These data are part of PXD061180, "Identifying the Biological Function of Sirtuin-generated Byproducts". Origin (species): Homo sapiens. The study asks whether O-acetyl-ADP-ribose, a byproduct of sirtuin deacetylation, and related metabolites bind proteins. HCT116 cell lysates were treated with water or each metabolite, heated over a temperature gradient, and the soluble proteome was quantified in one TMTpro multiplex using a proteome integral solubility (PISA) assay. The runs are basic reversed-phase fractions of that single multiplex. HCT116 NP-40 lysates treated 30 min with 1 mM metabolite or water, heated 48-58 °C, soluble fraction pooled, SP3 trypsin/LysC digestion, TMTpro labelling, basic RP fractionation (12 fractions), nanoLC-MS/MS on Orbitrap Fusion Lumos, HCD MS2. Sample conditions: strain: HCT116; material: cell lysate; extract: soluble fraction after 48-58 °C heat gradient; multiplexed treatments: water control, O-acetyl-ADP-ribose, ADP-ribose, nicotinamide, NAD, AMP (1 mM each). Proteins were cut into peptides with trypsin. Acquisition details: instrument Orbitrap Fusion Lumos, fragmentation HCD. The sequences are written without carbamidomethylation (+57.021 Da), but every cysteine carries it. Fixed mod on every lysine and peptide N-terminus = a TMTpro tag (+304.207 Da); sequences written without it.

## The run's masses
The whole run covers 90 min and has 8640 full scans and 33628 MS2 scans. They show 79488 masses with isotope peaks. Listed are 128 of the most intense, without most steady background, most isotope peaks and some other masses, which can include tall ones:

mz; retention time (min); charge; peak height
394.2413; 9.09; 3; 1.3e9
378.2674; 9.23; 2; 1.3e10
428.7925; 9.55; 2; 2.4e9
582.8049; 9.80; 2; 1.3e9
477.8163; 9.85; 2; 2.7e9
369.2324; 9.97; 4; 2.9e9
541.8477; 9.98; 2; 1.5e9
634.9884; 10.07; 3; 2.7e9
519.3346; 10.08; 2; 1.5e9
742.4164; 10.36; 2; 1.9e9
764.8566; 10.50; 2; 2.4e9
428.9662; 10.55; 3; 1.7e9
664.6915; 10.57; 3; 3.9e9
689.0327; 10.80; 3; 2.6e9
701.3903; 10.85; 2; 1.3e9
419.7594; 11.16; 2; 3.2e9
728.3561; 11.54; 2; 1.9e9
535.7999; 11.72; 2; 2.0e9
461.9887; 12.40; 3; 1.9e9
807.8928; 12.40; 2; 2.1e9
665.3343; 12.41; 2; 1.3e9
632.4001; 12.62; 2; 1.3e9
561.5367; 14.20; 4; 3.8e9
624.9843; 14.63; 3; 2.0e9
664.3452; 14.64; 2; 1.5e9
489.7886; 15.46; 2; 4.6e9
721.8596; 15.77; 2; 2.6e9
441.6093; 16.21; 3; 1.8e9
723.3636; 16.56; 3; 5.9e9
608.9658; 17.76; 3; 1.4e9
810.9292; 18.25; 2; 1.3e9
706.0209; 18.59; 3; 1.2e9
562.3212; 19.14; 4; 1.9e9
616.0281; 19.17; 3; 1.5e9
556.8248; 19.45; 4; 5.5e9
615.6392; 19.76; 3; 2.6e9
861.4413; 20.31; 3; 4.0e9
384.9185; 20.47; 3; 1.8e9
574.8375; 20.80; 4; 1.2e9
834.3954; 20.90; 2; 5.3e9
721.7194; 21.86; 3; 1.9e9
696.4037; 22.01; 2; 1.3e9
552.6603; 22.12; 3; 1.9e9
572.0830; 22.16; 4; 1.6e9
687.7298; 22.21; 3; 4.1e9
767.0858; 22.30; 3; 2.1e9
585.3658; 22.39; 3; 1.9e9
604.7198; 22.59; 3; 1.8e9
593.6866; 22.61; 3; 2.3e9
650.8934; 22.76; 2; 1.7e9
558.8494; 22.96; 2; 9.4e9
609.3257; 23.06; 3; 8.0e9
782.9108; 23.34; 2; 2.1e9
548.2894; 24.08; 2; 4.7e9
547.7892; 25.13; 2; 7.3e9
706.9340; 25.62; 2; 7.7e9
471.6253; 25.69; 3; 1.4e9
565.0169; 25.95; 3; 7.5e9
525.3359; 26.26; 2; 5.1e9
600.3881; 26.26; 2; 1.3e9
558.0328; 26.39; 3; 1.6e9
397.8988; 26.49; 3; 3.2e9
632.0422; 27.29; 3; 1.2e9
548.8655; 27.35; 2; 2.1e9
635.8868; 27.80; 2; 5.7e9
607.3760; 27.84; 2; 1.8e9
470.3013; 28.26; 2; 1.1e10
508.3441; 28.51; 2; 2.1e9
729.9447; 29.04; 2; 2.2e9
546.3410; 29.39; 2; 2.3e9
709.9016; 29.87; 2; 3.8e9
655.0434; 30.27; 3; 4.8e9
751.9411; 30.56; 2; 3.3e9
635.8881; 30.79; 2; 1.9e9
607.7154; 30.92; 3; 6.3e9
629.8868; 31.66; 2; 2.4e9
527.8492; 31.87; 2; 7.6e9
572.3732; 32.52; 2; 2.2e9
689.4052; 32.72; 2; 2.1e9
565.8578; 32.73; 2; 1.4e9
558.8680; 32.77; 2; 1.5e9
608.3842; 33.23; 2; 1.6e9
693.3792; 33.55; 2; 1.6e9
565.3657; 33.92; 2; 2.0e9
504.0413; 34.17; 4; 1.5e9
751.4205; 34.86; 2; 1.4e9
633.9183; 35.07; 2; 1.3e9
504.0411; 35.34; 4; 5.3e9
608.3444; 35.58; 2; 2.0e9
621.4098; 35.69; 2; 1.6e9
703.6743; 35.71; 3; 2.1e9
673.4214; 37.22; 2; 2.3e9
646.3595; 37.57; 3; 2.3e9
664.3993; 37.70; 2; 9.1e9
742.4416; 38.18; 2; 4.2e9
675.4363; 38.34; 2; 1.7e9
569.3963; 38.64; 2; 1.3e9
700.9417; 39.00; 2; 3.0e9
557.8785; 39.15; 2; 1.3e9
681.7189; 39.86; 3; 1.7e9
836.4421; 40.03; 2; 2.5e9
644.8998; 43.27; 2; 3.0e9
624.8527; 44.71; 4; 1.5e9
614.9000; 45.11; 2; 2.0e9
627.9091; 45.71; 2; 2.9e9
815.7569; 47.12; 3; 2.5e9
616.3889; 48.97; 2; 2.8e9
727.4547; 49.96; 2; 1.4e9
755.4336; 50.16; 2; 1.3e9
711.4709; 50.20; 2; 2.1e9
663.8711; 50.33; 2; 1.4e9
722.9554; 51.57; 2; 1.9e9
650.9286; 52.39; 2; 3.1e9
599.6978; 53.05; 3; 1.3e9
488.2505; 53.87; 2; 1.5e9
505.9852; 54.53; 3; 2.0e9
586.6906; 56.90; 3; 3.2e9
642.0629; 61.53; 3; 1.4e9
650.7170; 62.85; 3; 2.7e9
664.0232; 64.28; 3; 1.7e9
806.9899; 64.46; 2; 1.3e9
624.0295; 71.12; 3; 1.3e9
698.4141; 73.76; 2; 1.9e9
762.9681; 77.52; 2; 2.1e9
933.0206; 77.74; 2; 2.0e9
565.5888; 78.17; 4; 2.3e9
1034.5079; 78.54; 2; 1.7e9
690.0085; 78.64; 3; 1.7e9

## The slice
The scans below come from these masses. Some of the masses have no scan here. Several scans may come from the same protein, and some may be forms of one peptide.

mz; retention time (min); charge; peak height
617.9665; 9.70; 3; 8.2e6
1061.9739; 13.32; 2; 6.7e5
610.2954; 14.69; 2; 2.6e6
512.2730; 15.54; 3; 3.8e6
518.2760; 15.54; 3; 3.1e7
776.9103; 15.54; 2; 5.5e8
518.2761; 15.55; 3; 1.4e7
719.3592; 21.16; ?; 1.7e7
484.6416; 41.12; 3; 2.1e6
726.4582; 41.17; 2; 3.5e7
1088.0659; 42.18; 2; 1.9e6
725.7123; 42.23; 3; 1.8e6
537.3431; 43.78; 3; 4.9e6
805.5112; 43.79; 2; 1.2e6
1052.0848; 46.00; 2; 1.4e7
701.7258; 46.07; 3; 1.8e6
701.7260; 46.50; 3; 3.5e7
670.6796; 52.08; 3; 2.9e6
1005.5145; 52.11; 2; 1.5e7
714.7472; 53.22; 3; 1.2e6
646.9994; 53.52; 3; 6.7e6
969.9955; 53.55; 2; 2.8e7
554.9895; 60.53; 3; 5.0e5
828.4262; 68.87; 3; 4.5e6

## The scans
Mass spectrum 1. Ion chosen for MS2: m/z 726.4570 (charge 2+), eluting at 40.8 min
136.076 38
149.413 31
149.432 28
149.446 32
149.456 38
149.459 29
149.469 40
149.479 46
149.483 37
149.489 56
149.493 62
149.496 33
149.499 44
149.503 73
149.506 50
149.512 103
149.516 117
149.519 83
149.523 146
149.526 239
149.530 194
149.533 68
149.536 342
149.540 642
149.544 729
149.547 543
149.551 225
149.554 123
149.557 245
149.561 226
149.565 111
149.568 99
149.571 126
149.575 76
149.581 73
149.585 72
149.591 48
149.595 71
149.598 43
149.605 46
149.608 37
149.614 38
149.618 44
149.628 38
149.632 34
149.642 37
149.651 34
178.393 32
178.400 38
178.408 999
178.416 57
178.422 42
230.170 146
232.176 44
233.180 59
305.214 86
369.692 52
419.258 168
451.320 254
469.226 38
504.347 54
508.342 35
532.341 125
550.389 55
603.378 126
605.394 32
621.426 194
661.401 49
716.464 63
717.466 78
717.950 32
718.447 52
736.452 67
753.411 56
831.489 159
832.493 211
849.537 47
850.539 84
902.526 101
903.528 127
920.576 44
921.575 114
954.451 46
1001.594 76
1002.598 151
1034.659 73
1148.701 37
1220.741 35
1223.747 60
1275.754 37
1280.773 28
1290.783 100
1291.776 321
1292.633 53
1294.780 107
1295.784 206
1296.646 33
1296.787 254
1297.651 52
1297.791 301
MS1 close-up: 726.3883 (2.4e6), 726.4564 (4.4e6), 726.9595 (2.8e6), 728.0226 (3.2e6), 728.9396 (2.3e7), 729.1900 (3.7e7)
Annotated peaks: intact tag at 305.214; b1 at 419.258; y1 at 451.320; a2 at 504.347; b2 at 532.341; y2 at 550.389; b3 at 603.378; y3 at 621.426; b4 at 716.464; prec-NH3 2+ at 717.950; y4-H2O at 718.447; y4 at 736.452; b5 at 831.489; y5 at 849.537; b6 at 902.526; y6 at 920.576; b7 at 1001.594
Assignment: NIALDAVK 90%
Source protein: T-complex protein 1 subunit gamma (CCT3, P49368)

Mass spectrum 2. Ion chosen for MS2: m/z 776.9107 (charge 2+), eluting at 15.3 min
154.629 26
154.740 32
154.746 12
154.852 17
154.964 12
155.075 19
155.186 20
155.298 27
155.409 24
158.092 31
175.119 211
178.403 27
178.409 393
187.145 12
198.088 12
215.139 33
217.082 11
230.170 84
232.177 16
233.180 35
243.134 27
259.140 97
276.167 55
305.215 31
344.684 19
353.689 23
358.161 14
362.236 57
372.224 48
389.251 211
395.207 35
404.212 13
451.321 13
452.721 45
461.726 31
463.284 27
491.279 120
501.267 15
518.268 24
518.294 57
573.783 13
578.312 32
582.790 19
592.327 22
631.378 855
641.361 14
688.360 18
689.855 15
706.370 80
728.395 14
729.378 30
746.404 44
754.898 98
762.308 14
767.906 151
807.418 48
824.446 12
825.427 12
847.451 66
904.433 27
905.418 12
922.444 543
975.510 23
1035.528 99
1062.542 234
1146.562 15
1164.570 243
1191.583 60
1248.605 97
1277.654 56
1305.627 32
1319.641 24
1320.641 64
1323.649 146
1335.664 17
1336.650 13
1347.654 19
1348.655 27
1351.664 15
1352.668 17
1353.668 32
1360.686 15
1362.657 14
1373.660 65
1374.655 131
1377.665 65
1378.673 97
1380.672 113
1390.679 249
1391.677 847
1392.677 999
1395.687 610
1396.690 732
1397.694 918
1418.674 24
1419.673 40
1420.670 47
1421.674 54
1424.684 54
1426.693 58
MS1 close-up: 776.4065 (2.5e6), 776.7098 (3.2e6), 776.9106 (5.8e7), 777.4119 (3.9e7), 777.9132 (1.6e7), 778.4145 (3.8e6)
Annotated peaks: y1-NH3 at 158.092; y1 at 175.119; y2-NH3 at 259.140; y2 at 276.167; intact tag at 305.215; int. DIE at 358.161; b1 at 362.236; y3-NH3 at 372.224; y3 at 389.251; a2 at 463.284; b2 at 491.279; y4-NH3 at 501.267; y4 at 518.294; b3 at 578.312; y5 at 631.378; b4-H2O at 688.360; b4 at 706.370; y6-H2O at 728.395; y6-NH3 at 729.378; y6 at 746.404; prec-H2O 2+ at 767.906; b5 at 807.418; y7 at 847.451; b6-H2O at 904.433; b6-NH3 at 905.418; b6 at 922.444; y8 at 975.510; b7 at 1035.528; y9 at 1062.542; b8-H2O at 1146.562; b8 at 1164.570; y10 at 1191.583; b9 at 1277.654; b10-H2O at 1360.686
Assignment: GESQTDIEITR 99%
Source protein: T-complex protein 1 subunit gamma (CCT3, P49368)

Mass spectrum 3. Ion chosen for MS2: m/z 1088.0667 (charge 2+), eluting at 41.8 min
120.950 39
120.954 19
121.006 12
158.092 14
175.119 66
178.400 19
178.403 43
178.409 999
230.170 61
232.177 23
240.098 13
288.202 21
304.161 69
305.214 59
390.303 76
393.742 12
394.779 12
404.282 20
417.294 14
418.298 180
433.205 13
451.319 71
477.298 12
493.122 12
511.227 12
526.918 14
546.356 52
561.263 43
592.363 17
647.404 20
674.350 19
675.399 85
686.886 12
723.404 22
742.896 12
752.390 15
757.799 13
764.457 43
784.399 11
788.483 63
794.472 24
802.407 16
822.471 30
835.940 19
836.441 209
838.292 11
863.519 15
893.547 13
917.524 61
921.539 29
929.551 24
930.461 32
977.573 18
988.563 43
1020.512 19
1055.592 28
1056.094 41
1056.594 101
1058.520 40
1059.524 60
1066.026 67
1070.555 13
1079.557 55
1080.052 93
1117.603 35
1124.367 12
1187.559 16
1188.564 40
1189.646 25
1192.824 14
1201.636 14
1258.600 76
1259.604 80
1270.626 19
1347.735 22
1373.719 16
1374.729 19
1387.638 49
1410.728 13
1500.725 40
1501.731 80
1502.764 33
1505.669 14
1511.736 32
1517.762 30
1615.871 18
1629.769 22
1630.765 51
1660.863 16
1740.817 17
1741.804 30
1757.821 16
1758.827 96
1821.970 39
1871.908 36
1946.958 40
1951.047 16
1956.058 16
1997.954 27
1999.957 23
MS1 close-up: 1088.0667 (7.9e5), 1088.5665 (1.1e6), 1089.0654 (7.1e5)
Annotated peaks: y1-NH3 at 158.092; y1 at 175.119; y2 at 304.161; intact tag at 305.214; a1 at 390.303; b1 at 418.298; y3 at 433.205; b2 at 546.356; y4 at 561.263; a3 at 647.404; y5 at 674.350; b3 at 675.399; y6-H2O at 784.399; b4 at 788.483; y6 at 802.407; b5 at 917.524; y7 at 930.461; b6 at 988.563; y8 at 1058.520; prec-NH3 2+ at 1079.557; prec-NH3 2+ isotope at 1080.052; b7 at 1117.603; y9 at 1187.559; y10 at 1258.600; y10 isotope at 1259.604; b9 at 1373.719; b9 isotope at 1374.729; y11 at 1387.638; y12 at 1500.725; y13 at 1629.769; y14 at 1757.821
Assignment: LQELEAEQQQIQEER 99%
Source protein: A-kinase anchor protein 9 (AKAP9, Q99996)

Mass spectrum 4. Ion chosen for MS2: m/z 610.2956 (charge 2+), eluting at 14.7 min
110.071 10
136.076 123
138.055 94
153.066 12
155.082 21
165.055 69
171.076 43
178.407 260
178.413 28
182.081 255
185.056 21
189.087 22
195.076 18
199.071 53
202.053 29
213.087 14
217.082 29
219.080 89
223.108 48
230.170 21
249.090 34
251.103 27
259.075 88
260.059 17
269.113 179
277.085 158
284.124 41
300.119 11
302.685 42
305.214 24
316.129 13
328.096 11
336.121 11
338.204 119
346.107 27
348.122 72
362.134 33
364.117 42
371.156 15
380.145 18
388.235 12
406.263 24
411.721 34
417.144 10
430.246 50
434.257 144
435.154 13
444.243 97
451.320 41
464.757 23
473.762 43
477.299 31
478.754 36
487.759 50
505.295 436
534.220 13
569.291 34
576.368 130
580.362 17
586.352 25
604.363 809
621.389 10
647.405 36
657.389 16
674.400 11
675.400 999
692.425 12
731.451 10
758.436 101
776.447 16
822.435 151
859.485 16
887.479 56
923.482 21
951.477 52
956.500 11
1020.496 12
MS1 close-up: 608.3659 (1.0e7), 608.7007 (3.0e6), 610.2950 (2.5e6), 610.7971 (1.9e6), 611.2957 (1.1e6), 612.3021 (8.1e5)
Annotated peaks: imm Y at 136.076; y1 at 182.081; int. ES-CO at 189.087; int. ES-H2O at 199.071; int. ES at 217.082; int. AM(ox) at 219.080; int. M(ox)E-CO at 249.090; y2-H2O at 251.103; int. M(ox)E-H2O at 259.075; y2 at 269.113; int. M(ox)E at 277.085; intact tag at 305.214; int. M(ox)ES-H2O at 346.107; int. AM(ox)E at 348.122; int. M(ox)ES at 364.117; y3-H2O at 380.145; a1 at 406.263; b1 at 434.257; int. AM(ox)ES at 435.154; a2 at 477.299; b2 at 505.295; a3 at 576.368; b3-H2O at 586.352; b3 at 604.363; a4 at 647.405; b4-H2O at 657.389; b4 at 675.400; b5-CH4SO at 758.436; b5 at 822.435; b6-CH4SO at 887.479; a6 at 923.482; b6 at 951.477; b7-H2O at 1020.496
Assignment: EAVAM(ox)ESY 99%
Source protein: T-complex protein 1 subunit beta (CCT2, P78371)

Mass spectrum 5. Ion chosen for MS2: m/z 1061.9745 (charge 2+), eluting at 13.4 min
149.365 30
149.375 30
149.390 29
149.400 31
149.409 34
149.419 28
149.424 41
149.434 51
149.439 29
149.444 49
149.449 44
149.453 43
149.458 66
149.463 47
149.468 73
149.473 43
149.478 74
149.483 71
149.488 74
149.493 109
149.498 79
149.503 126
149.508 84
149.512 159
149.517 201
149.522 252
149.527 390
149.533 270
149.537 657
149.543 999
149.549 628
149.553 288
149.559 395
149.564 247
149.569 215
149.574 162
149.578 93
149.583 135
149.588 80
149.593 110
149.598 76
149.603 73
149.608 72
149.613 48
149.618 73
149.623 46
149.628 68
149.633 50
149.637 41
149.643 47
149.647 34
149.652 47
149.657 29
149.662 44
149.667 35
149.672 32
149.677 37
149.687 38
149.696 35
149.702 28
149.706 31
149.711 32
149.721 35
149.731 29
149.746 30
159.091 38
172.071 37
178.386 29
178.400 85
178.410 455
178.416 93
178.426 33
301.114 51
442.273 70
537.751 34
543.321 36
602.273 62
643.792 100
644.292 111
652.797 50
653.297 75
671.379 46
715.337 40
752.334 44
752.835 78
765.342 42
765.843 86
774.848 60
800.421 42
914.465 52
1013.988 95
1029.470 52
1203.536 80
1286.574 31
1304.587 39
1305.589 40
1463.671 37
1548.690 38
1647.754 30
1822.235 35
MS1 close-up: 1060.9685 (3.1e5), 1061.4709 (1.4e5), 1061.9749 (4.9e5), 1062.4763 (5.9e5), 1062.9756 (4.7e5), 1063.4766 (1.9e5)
Annotated peaks: imm W at 159.091; b1 at 442.273; b2 at 543.321; b8-H2O 2+ at 643.792; b8-H2O 2+ isotope at 644.292; b8 2+ at 652.797; b8 2+ isotope at 653.297; b3 at 671.379; b10-H2O 2+ at 765.342; b4 at 800.421; b5 at 914.465; b7 at 1203.536; b8-H2O at 1286.574; b8 at 1304.587; b8 isotope at 1305.589
Assignment: HTQENCETWGVNGETG 70%
Source protein: T-complex protein 1 subunit gamma (CCT3, P49368), if the peptide is right

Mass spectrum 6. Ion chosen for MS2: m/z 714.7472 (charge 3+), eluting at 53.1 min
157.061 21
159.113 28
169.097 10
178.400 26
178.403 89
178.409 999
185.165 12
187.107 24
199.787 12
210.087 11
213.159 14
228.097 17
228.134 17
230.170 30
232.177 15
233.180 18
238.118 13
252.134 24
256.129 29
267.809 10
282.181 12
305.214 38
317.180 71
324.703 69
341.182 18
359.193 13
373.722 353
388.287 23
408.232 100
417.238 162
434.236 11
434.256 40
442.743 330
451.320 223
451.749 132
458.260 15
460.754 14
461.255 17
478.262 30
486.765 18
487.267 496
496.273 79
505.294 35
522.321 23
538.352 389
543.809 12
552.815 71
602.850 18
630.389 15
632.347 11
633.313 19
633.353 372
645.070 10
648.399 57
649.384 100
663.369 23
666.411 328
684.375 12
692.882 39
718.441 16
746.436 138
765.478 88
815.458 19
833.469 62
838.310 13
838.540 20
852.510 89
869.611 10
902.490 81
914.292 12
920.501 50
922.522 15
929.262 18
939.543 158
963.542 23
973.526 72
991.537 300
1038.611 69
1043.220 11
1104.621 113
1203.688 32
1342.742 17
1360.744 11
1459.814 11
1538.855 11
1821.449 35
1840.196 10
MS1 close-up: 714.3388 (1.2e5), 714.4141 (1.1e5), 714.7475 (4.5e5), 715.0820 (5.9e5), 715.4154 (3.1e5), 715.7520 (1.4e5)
Annotated peaks: int. VS-CO at 159.113; int. VS-H2O at 169.097; int. IV-CO at 185.165; int. VS at 187.107; int. IV at 213.159; int. VQ at 228.134; intact tag at 305.214; y3-H2O 2+ at 324.703; int. ISSA at 359.193; b1 at 434.256; y1 at 451.320; b2 at 505.294; y2 at 538.352; b3 at 633.353; y3-H2O at 648.399; y3-NH3 at 649.384; y3 at 666.411; a4 at 718.441; b4 at 746.436; y4 at 765.478; b5-H2O at 815.458; b5 at 833.469; y5 at 852.510; b6-H2O at 902.490; b6 at 920.501; y6-NH3 at 922.522; y6 at 939.543; a7 at 963.542; b7-H2O at 973.526; b7 at 991.537; y7 at 1038.611; b8 at 1104.621; b9 at 1203.688
Assignment: EAQISSAIVSSVQSK 99%
Source protein: Splicing factor, suppressor of white-apricot homolog (SFSWAP, Q12872)

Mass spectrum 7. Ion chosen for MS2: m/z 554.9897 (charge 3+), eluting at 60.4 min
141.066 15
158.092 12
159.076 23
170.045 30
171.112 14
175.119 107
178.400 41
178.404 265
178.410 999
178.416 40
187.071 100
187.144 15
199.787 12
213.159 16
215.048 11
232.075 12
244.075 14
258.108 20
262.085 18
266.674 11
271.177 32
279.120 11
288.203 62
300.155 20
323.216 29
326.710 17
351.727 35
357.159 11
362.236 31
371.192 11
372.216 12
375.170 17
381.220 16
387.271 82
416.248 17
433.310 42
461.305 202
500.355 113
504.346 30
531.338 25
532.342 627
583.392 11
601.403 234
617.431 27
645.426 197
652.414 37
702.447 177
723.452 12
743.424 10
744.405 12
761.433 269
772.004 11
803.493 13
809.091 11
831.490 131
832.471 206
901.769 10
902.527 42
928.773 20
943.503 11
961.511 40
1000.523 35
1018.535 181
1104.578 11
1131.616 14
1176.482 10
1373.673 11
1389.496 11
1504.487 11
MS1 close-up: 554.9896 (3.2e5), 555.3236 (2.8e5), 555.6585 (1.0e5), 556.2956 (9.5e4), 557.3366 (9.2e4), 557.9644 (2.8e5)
Annotated peaks: y1-NH3 at 158.092; int. GE-CO at 159.076; int. VA at 171.112; y1 at 175.119; int. GE at 187.071; int. IV at 213.159; int. AC at 232.075; int. CT-H2O at 244.075; int. GEA at 258.108; int. CT at 262.085; y2-NH3 at 271.177; y2 at 288.203; int. LGE at 300.155; int. CTI-H2O at 357.159; b1 at 362.236; int. ALGE at 371.192; y6-H2O 2+ at 372.216; int. CTI at 375.170; y6 2+ at 381.220; y3 at 387.271; a2 at 433.310; b2 at 461.305; y4 at 500.355; a3 at 504.346; b3 at 532.342; y5-H2O at 583.392; y5 at 601.403; a4 at 617.431; b4 at 645.426; b5 at 702.447; y6-H2O at 743.424; y6-NH3 at 744.405; y6 at 761.433; a6 at 803.493; b6 at 831.490; y7 at 832.471; b7 at 902.527; y8-H2O at 943.503; y8 at 961.511; y9-H2O at 1000.523; y9 at 1018.535; y10 at 1131.616
Assignment: GVALGEACTIVLR 99%
Source protein: T-complex protein 1 subunit beta (CCT2, P78371)

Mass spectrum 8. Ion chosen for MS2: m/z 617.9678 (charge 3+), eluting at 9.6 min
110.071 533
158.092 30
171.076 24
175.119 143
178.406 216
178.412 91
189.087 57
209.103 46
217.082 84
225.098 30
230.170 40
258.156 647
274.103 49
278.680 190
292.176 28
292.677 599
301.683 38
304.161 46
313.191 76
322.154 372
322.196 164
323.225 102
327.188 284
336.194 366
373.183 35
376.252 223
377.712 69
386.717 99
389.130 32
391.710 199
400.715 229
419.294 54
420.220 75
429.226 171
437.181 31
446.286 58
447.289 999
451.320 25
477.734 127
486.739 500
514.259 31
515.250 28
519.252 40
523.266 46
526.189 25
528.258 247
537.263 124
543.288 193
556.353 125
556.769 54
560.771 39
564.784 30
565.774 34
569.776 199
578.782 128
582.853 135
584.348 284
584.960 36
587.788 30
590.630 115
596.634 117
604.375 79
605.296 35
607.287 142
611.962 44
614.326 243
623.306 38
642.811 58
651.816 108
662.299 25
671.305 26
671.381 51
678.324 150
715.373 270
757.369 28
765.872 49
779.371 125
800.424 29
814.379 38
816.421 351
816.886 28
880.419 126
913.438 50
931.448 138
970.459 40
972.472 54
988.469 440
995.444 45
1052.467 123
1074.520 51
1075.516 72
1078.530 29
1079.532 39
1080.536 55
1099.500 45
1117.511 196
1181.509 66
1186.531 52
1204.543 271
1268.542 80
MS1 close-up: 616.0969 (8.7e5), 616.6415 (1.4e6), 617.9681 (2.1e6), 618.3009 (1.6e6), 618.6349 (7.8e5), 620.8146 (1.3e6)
Annotated peaks: imm H at 110.071; y1-NH3 at 158.092; y1 at 175.119; int. SE-CO at 189.087; int. AH at 209.103; int. SE at 217.082; int. HS at 225.098; y2-CH4SO at 258.156; int. SEG at 274.103; b3 2+ at 292.677; y2 at 322.154; b4-H2O 2+ at 327.188; b4 2+ at 336.194; y3-CH4SO at 373.183; b1 at 376.252; int. SEGN(deam) at 389.130; b5-H2O 2+ at 391.710; b5 2+ at 400.715; a2 at 419.294; b6-H2O 2+ at 420.220; b6 2+ at 429.226; y3 at 437.181; b2 at 447.289; b7-H2O 2+ at 477.734; b7 2+ at 486.739; b8-H2O 2+ at 528.258; b8 2+ at 537.263; y5-CH4SO at 543.288; a3 at 556.353; b9-H2O 2+ at 578.782; b3 at 584.348; b9 2+ at 587.788; prec-CH4SO 3+ at 596.634; y5 at 607.287; prec-H2O 3+ at 611.962; y6-CH4SO at 614.326; b10 2+ at 623.306; b11-H2O 2+ at 642.811; b11 2+ at 651.816; b4 at 671.381; y6 at 678.324; y7-CH4SO at 715.373; b13 2+ at 765.872; y7 at 779.371; b5 at 800.424; y8-CH4SO at 816.421; y8 at 880.419; y9-CH4SO at 931.448; b7 at 972.472; y10-CH4SO at 988.469; y9 at 995.444; y10 at 1052.467; y11-CH4SO at 1117.511; y11 at 1181.509; y12-CH4SO at 1204.543; y12 at 1268.542
Assignment: AAHSEGN(deam)TTAGLDM(ox)R 99%
Source protein: T-complex protein 1 subunit beta (CCT2, P78371)

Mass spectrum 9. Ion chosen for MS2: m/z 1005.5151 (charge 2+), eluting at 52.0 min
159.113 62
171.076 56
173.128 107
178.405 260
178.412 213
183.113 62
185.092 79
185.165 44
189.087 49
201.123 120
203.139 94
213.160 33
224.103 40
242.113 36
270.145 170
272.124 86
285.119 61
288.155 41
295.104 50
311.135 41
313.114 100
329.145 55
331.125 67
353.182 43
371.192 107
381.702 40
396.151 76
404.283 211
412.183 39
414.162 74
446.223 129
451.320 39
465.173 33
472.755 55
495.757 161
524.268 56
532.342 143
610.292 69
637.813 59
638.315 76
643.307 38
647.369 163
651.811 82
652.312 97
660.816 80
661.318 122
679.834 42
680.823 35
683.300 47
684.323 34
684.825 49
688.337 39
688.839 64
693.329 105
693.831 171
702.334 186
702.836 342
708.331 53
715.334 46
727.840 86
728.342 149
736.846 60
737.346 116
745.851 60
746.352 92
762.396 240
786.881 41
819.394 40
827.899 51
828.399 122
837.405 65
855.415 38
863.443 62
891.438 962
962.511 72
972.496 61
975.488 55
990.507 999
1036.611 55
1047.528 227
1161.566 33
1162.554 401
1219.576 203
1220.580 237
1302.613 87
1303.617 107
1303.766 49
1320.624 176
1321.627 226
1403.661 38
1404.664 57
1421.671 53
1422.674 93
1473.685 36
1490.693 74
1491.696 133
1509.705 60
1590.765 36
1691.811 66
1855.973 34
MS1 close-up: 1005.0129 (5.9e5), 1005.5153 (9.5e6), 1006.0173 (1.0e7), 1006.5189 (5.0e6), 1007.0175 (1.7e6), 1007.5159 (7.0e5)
Annotated peaks: int. TS-H2O at 171.076; int. VT-CO at 173.128; int. VT-H2O at 183.113; int. VL-CO at 185.165; int. TS at 189.087; int. VT at 201.123; y2 at 203.139; int. VL at 213.160; int. TSV-H2O at 270.145; int. VGD at 272.124; int. TSV at 288.155; int. VGDG at 329.145; int. GDGT at 331.125; b1 at 404.283; b2 at 532.342; b3 at 647.369; b4 at 762.396; a5 at 863.443; b5 at 891.438; a6 at 962.511; b6-H2O at 972.496; b6 at 990.507; b7 at 1047.528; b8 at 1162.554; b9 at 1219.576; b9 isotope at 1220.580; b10-H2O at 1302.613; b10-H2O isotope at 1303.617; b10 at 1320.624; b10 isotope at 1321.627; b11-H2O at 1403.661; b11-H2O isotope at 1404.664; b11 at 1421.671; b12-H2O at 1490.693; b12-H2O isotope at 1491.696
Assignment: VQDDEVGDGTTSVTVLA 99%
Source protein: T-complex protein 1 subunit beta (CCT2, P78371)

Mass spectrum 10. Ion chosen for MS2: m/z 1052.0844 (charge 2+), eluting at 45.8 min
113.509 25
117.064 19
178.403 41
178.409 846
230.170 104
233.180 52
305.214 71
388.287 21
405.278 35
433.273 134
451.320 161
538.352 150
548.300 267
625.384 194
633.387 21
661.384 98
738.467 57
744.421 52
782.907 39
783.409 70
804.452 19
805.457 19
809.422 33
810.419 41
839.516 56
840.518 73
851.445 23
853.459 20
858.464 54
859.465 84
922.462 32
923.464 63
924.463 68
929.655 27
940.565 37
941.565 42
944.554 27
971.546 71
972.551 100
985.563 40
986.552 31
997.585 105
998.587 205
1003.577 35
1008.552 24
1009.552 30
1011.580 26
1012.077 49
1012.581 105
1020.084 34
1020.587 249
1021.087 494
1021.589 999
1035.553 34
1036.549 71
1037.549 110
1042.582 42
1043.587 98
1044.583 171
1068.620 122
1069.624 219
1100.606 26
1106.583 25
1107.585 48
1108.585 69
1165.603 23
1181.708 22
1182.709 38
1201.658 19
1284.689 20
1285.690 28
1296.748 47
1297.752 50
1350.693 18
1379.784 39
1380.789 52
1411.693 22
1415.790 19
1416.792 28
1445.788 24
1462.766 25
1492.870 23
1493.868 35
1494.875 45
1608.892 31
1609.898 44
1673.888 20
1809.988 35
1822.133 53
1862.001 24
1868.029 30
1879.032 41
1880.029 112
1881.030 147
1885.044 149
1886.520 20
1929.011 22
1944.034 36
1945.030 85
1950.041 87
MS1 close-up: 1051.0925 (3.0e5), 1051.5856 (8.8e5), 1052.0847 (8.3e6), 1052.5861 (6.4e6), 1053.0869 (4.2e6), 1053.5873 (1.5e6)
Annotated peaks: intact tag at 305.214; a1 at 405.278; b1 at 433.273; y1 at 451.320; y2 at 538.352; b2 at 548.300; y3 at 625.384; a3 at 633.387; b3 at 661.384; y4 at 738.467; b4-CH4SO at 744.421; y5 at 839.516; b5-CH4SO at 858.464; b5 at 922.462; y6 at 940.565; y6 isotope at 941.565; b6-CH4SO at 971.546; y7 at 997.585; prec-CH4SO 2+ at 1020.084; b6 at 1035.553; b7-CH4SO at 1042.582; y8 at 1068.620; b7 at 1106.583; y9 at 1181.708
Assignment: QDLM(ox)NIAGTTLSSK 99%
Source protein: T-complex protein 1 subunit beta (CCT2, P78371)

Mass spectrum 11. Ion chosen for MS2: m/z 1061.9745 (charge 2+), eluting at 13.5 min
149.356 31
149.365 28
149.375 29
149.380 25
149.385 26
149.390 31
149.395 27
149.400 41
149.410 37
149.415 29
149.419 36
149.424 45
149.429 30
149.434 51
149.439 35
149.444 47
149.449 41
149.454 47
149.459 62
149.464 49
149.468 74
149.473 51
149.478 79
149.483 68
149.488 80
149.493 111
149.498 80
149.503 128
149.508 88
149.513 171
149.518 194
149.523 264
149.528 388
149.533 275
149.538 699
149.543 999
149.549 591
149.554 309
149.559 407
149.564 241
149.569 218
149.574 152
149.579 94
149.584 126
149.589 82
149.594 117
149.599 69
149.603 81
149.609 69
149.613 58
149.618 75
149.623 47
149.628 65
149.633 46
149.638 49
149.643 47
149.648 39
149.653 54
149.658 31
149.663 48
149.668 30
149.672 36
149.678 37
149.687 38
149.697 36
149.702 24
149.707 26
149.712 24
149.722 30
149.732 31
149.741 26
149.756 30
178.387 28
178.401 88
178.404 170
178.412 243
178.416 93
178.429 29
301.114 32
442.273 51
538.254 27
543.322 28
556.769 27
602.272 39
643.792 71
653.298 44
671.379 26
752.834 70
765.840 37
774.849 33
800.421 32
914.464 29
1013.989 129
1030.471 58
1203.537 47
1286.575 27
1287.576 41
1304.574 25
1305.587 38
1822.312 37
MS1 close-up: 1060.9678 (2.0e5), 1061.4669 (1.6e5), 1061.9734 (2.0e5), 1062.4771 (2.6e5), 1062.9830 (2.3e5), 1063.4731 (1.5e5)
Annotated peaks: b1 at 442.273; b2 at 543.322; b8-H2O 2+ at 643.792; b3 at 671.379; b10-NH3 2+ at 765.840; b4 at 800.421; b5 at 914.464; b7 at 1203.537; b8-H2O at 1286.575; b8-H2O isotope at 1287.576; b8 at 1304.574; b8 isotope at 1305.587
Assignment: HTQENCETWGVNGETG 70%
Source protein: T-complex protein 1 subunit gamma (CCT3, P49368), if the peptide is right

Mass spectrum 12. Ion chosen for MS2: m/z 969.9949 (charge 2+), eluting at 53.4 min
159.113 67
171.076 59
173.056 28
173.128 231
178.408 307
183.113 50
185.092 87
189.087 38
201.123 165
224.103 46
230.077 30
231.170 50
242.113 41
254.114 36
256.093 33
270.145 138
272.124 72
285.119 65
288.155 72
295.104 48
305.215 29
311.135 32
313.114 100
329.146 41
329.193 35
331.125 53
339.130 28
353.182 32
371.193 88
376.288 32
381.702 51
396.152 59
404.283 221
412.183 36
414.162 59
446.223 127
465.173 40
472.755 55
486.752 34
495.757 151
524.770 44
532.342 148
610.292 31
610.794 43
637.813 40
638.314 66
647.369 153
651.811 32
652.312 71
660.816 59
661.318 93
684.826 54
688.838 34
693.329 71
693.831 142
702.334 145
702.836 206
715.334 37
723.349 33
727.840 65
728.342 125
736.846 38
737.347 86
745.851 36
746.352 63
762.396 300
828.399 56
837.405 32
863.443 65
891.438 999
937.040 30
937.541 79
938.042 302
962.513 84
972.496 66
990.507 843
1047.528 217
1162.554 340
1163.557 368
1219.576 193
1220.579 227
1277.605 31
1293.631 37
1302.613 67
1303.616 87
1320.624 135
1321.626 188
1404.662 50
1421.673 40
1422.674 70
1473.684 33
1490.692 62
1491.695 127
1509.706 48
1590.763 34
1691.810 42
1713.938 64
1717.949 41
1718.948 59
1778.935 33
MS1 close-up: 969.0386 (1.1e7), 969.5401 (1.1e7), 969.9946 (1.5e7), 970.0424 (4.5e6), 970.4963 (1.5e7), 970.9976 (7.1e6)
Compared with scan 9, this peptide measures about 71.04 Da lighter. Shared peaks include that scan's b4, b5, b6, b7, b8, b9, b10 and b11.
Annotated peaks: int. TS-H2O at 171.076; int. GD at 173.056; int. VT-CO at 173.128; int. VT-H2O at 183.113; int. TS at 189.087; int. VT at 201.123; int. GDG at 230.077; y2 at 231.170; int. TSV-H2O at 270.145; int. VGD at 272.124; int. TSV at 288.155; intact tag at 305.215; int. VGDG at 329.146; int. GDGT at 331.125; a1 at 376.288; b1 at 404.283; b2 at 532.342; b3 at 647.369; b4 at 762.396; a5 at 863.443; b5 at 891.438; a6 at 962.513; b6-H2O at 972.496; b6 at 990.507; b7 at 1047.528; b8 at 1162.554; b8 isotope at 1163.557; b9 at 1219.576; b9 isotope at 1220.579; b10-H2O at 1302.613; b10-H2O isotope at 1303.616; b10 at 1320.624; b10 isotope at 1321.626; b11 at 1421.673; b12-H2O at 1490.692
Assignment: VQDDEVGDGTTSVTVL 99%
Source protein: T-complex protein 1 subunit beta (CCT2, P78371)

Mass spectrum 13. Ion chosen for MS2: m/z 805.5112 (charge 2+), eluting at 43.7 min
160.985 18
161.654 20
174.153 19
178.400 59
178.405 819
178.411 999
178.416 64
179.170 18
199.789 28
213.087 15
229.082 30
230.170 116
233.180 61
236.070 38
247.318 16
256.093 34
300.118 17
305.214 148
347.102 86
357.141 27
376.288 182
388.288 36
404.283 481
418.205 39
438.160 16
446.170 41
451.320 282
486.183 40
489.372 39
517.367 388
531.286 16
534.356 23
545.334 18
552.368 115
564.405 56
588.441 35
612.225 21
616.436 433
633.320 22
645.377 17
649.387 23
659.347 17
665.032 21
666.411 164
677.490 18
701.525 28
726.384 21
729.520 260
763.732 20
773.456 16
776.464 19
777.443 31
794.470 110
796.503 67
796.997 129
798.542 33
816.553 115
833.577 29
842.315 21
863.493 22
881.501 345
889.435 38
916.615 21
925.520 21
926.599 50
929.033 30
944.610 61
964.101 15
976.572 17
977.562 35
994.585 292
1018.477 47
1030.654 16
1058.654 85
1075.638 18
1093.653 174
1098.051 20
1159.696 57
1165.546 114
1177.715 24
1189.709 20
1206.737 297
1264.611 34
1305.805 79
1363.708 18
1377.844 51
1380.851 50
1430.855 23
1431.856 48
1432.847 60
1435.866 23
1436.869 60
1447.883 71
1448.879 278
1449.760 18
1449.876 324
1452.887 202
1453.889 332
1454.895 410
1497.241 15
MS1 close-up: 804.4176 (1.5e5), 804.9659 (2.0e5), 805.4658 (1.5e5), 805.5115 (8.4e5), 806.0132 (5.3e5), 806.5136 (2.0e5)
Annotated peaks: intact tag at 305.214; a1 at 376.288; b1 at 404.283; y1 at 451.320; a2 at 489.372; b2 at 517.367; y2-H2O at 534.356; y2 at 552.368; a3 at 588.441; b3 at 616.436; y3-NH3 at 649.387; y3 at 666.411; a4 at 701.525; b4 at 729.520; y4-H2O at 776.464; y4-NH3 at 777.443; y4 at 794.470; prec-H2O 2+ at 796.503; prec-NH3 2+ at 796.997; b5-H2O at 798.542; b5 at 816.553; y5-H2O at 863.493; y5 at 881.501; a6 at 916.615; b6-H2O at 926.599; b6 at 944.610; y6-H2O at 976.572; y6-NH3 at 977.562; y6 at 994.585; a7 at 1030.654; b7 at 1058.654; y7-H2O at 1075.638; y7 at 1093.653; b8 at 1159.696; y8-NH3 at 1189.709; y8 at 1206.737
Assignment: VLVLSQNTK 99%
Source protein: T-complex protein 1 subunit gamma (CCT3, P49368)

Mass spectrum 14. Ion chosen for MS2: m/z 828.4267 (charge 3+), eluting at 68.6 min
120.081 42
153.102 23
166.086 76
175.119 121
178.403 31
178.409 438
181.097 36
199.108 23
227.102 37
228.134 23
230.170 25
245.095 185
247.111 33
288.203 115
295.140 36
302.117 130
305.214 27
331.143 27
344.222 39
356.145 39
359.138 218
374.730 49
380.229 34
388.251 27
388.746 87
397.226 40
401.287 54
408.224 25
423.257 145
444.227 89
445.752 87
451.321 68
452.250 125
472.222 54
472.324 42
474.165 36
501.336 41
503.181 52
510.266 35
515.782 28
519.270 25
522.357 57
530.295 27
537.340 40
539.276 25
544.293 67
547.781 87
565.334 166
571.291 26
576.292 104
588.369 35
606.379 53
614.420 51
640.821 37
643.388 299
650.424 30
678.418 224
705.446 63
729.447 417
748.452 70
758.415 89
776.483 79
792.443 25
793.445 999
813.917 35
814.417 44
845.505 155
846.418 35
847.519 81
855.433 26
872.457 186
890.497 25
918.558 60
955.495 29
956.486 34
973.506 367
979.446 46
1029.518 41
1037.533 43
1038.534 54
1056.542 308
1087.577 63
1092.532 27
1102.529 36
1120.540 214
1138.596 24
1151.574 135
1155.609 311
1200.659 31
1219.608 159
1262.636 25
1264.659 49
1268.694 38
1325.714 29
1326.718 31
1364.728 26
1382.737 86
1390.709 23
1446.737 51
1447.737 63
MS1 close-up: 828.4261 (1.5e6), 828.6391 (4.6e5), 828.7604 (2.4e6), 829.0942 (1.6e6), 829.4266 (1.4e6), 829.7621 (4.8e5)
Annotated peaks: y1 at 175.119; int. GGI at 228.134; y2 at 288.203; intact tag at 305.214; y3 at 401.287; y4 at 472.324; y6 at 643.388; y7 at 758.415; y8-NH3 at 855.433; y8 at 872.457; y9-H2O at 955.495; y9-NH3 at 956.486; y9 at 973.506; b6 at 1037.533; b6 isotope at 1038.534; y10-CH4SO at 1056.542; y10-H2O at 1102.529; y10 at 1120.540; b8 at 1151.574; y11-CH4SO at 1155.609; y11 at 1219.608; b9 at 1264.659; y12-CH4SO at 1268.694; y13-CH4SO at 1325.714; y13-CH4SO isotope at 1326.718; y14-CH4SO at 1382.737; y14 at 1446.737; y14 isotope at 1447.737
Assignment: M(diox)LLDPMGGIVM(ox)TNDGNAILR 45%; alternatively MLLDPM(diox)GGIVM(ox)TNDGNAILR 25%; alternatively M(ox)LLDPM(diox)GGIVMTNDGNAILR 15%
Source protein: T-complex protein 1 subunit gamma (CCT3, P49368)

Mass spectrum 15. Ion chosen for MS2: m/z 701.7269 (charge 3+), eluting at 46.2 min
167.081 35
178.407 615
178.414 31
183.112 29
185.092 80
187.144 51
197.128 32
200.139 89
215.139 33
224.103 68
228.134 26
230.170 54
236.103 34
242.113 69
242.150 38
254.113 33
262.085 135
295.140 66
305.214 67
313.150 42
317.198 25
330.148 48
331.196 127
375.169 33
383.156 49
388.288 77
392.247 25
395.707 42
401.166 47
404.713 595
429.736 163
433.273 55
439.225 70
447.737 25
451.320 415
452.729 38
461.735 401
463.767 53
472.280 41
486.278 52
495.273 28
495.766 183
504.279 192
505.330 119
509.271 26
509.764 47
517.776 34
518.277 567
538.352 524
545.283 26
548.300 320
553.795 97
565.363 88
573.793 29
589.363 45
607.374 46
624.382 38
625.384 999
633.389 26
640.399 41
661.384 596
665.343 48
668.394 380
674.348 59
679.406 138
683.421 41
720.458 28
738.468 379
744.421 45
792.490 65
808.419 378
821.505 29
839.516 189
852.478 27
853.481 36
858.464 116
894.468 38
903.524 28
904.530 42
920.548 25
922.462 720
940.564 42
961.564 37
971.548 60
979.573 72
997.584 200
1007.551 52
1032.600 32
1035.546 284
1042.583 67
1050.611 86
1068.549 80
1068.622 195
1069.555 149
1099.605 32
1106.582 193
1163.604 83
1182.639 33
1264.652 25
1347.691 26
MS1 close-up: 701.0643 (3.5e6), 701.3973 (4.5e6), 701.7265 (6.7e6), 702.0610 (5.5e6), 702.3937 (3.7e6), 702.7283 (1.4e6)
The same neutral mass as scan 10, in a different charge state and at about the same time. Recurring here: that scan's y1, y2, y3, y4, y5, y6, y7 and y8.
Annotated peaks: int. TL-CO at 187.144; int. TL-H2O at 197.128; int. NI-CO at 200.139; int. TL at 215.139; int. NI at 228.134; int. IAG at 242.150; int. M(ox)N at 262.085; intact tag at 305.214; int. LM(ox)N at 375.169; b1 at 433.273; y1 at 451.320; y2 at 538.352; b2 at 548.300; y3-H2O at 607.374; y3 at 625.384; a3 at 633.389; b3 at 661.384; y4-H2O at 720.458; y4 at 738.468; b4-CH4SO at 744.421; b4 at 808.419; y5-H2O at 821.505; y5 at 839.516; b5-CH4SO at 858.464; a5 at 894.468; b5 at 922.462; y6 at 940.564; b6-CH4SO at 971.548; y7-H2O at 979.573; y7 at 997.584; a6 at 1007.551; b6 at 1035.546; b7-CH4SO at 1042.583; y8-H2O at 1050.611; y8 at 1068.622; b8-CH4SO at 1099.605; b7 at 1106.582; b8 at 1163.604; b9 at 1264.652; b10-H2O at 1347.691
Assignment: QDLM(ox)NIAGTTLSSK 99%
Source protein: T-complex protein 1 subunit beta (CCT2, P78371)

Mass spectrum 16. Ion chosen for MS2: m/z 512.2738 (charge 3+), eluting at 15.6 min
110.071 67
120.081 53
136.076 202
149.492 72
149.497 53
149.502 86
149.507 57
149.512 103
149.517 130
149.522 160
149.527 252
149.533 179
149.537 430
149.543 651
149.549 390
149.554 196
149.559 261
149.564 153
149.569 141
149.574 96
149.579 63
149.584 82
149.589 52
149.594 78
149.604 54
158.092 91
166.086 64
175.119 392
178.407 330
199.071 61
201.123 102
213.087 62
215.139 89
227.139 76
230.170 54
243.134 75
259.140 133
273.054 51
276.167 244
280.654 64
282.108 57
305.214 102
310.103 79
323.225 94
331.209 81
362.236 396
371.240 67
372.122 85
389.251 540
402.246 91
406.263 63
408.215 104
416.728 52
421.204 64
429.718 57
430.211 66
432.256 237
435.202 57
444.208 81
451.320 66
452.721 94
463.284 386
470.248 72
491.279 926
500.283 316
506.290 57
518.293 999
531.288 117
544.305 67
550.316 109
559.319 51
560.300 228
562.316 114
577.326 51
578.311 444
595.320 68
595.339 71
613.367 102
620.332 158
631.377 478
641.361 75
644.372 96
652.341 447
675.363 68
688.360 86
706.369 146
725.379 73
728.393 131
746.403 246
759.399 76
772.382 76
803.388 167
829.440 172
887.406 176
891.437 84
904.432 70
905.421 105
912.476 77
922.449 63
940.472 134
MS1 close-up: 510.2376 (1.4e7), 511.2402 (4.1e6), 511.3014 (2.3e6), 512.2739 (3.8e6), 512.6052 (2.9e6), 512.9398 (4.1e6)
Against scan 2, this peptide measures about 18.01 Da lighter. Recurring here: scan 2's b3, b4, y1, y2, y3, y4, y5 and y6. Shifted by that mass: that scan's b6 to 904.432, y7 to 829.440.
Annotated peaks: y1-NH3 at 158.092; y1 at 175.119; int. T(-h2o)D at 199.071; int. IT at 215.139; int. IE at 243.134; y2-NH3 at 259.140; y2 at 276.167; intact tag at 305.214; b1 at 362.236; y3-H2O at 371.240; y3 at 389.251; a2 at 463.284; y8-H2O 2+ at 470.248; b2 at 491.279; y4-H2O at 500.283; y4 at 518.293; a3 at 550.316; b3-H2O at 560.300; b3 at 578.311; y5-H2O at 613.367; y5 at 631.377; b4-H2O at 688.360; b4 at 706.369; y6-H2O at 728.393; y6 at 746.403; b5-NH3 at 772.382; y7 at 829.440; b6-NH3 at 887.406; b6 at 904.432; y8-NH3 at 940.472
Assignment: GESQT(-h2o)DIEITR 80%; alternatively GESQTD(-h2o)IEITR 10%
Source protein: T-complex protein 1 subunit gamma (CCT3, P49368)

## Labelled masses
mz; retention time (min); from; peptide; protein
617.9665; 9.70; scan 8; AAHSEGN(deam)TTAGLDM(ox)R; CCT2
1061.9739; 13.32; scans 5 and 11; HTQENCETWGVNGETG (uncertain); CCT3, if the peptide is right
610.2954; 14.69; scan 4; EAVAM(ox)ESY; CCT2
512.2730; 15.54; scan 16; GESQT(-h2o)DIEITR (site uncertain); CCT3
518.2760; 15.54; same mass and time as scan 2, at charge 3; GESQTDIEITR; CCT3
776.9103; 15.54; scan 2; GESQTDIEITR; CCT3
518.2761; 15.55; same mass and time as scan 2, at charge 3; GESQTDIEITR; CCT3
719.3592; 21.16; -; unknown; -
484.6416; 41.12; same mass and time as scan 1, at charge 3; NIALDAVK; CCT3
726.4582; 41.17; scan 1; NIALDAVK; CCT3
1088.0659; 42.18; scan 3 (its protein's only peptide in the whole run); LQELEAEQQQIQEER; AKAP9 (rests on one peptide)
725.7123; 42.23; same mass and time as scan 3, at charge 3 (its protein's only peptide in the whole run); LQELEAEQQQIQEER; AKAP9 (rests on one peptide)
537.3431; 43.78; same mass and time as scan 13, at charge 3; VLVLSQNTK; CCT3
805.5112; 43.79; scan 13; VLVLSQNTK; CCT3
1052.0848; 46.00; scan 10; QDLM(ox)NIAGTTLSSK; CCT2
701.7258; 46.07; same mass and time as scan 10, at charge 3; QDLM(ox)NIAGTTLSSK; CCT2
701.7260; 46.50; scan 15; QDLM(ox)NIAGTTLSSK; CCT2
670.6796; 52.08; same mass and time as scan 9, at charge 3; VQDDEVGDGTTSVTVLA; CCT2
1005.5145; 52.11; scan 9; VQDDEVGDGTTSVTVLA; CCT2
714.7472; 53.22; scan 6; EAQISSAIVSSVQSK; SFSWAP
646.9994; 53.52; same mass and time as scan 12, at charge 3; VQDDEVGDGTTSVTVL; CCT2
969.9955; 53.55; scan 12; VQDDEVGDGTTSVTVL; CCT2
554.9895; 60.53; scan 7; GVALGEACTIVLR; CCT2
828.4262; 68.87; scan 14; M(diox)LLDPMGGIVM(ox)TNDGNAILR (site uncertain); CCT3

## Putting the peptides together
- Scans 1, 2, 13, 14 and 16: 4 peptides of T-complex protein 1 subunit gamma (CCT3, P49368). These scans cover residues 7-15, 49-68, 174-181 and 250-260 of its 545 residues. Scans 5 and 11 may belong here too.
- Scans 4, 7, 8, 9, 10, 12 and 15: 6 peptides of T-complex protein 1 subunit beta (CCT2, P78371). These scans cover residues 90-106, 157-170, 364-376, 432-439 and 467-481 of its 535 residues.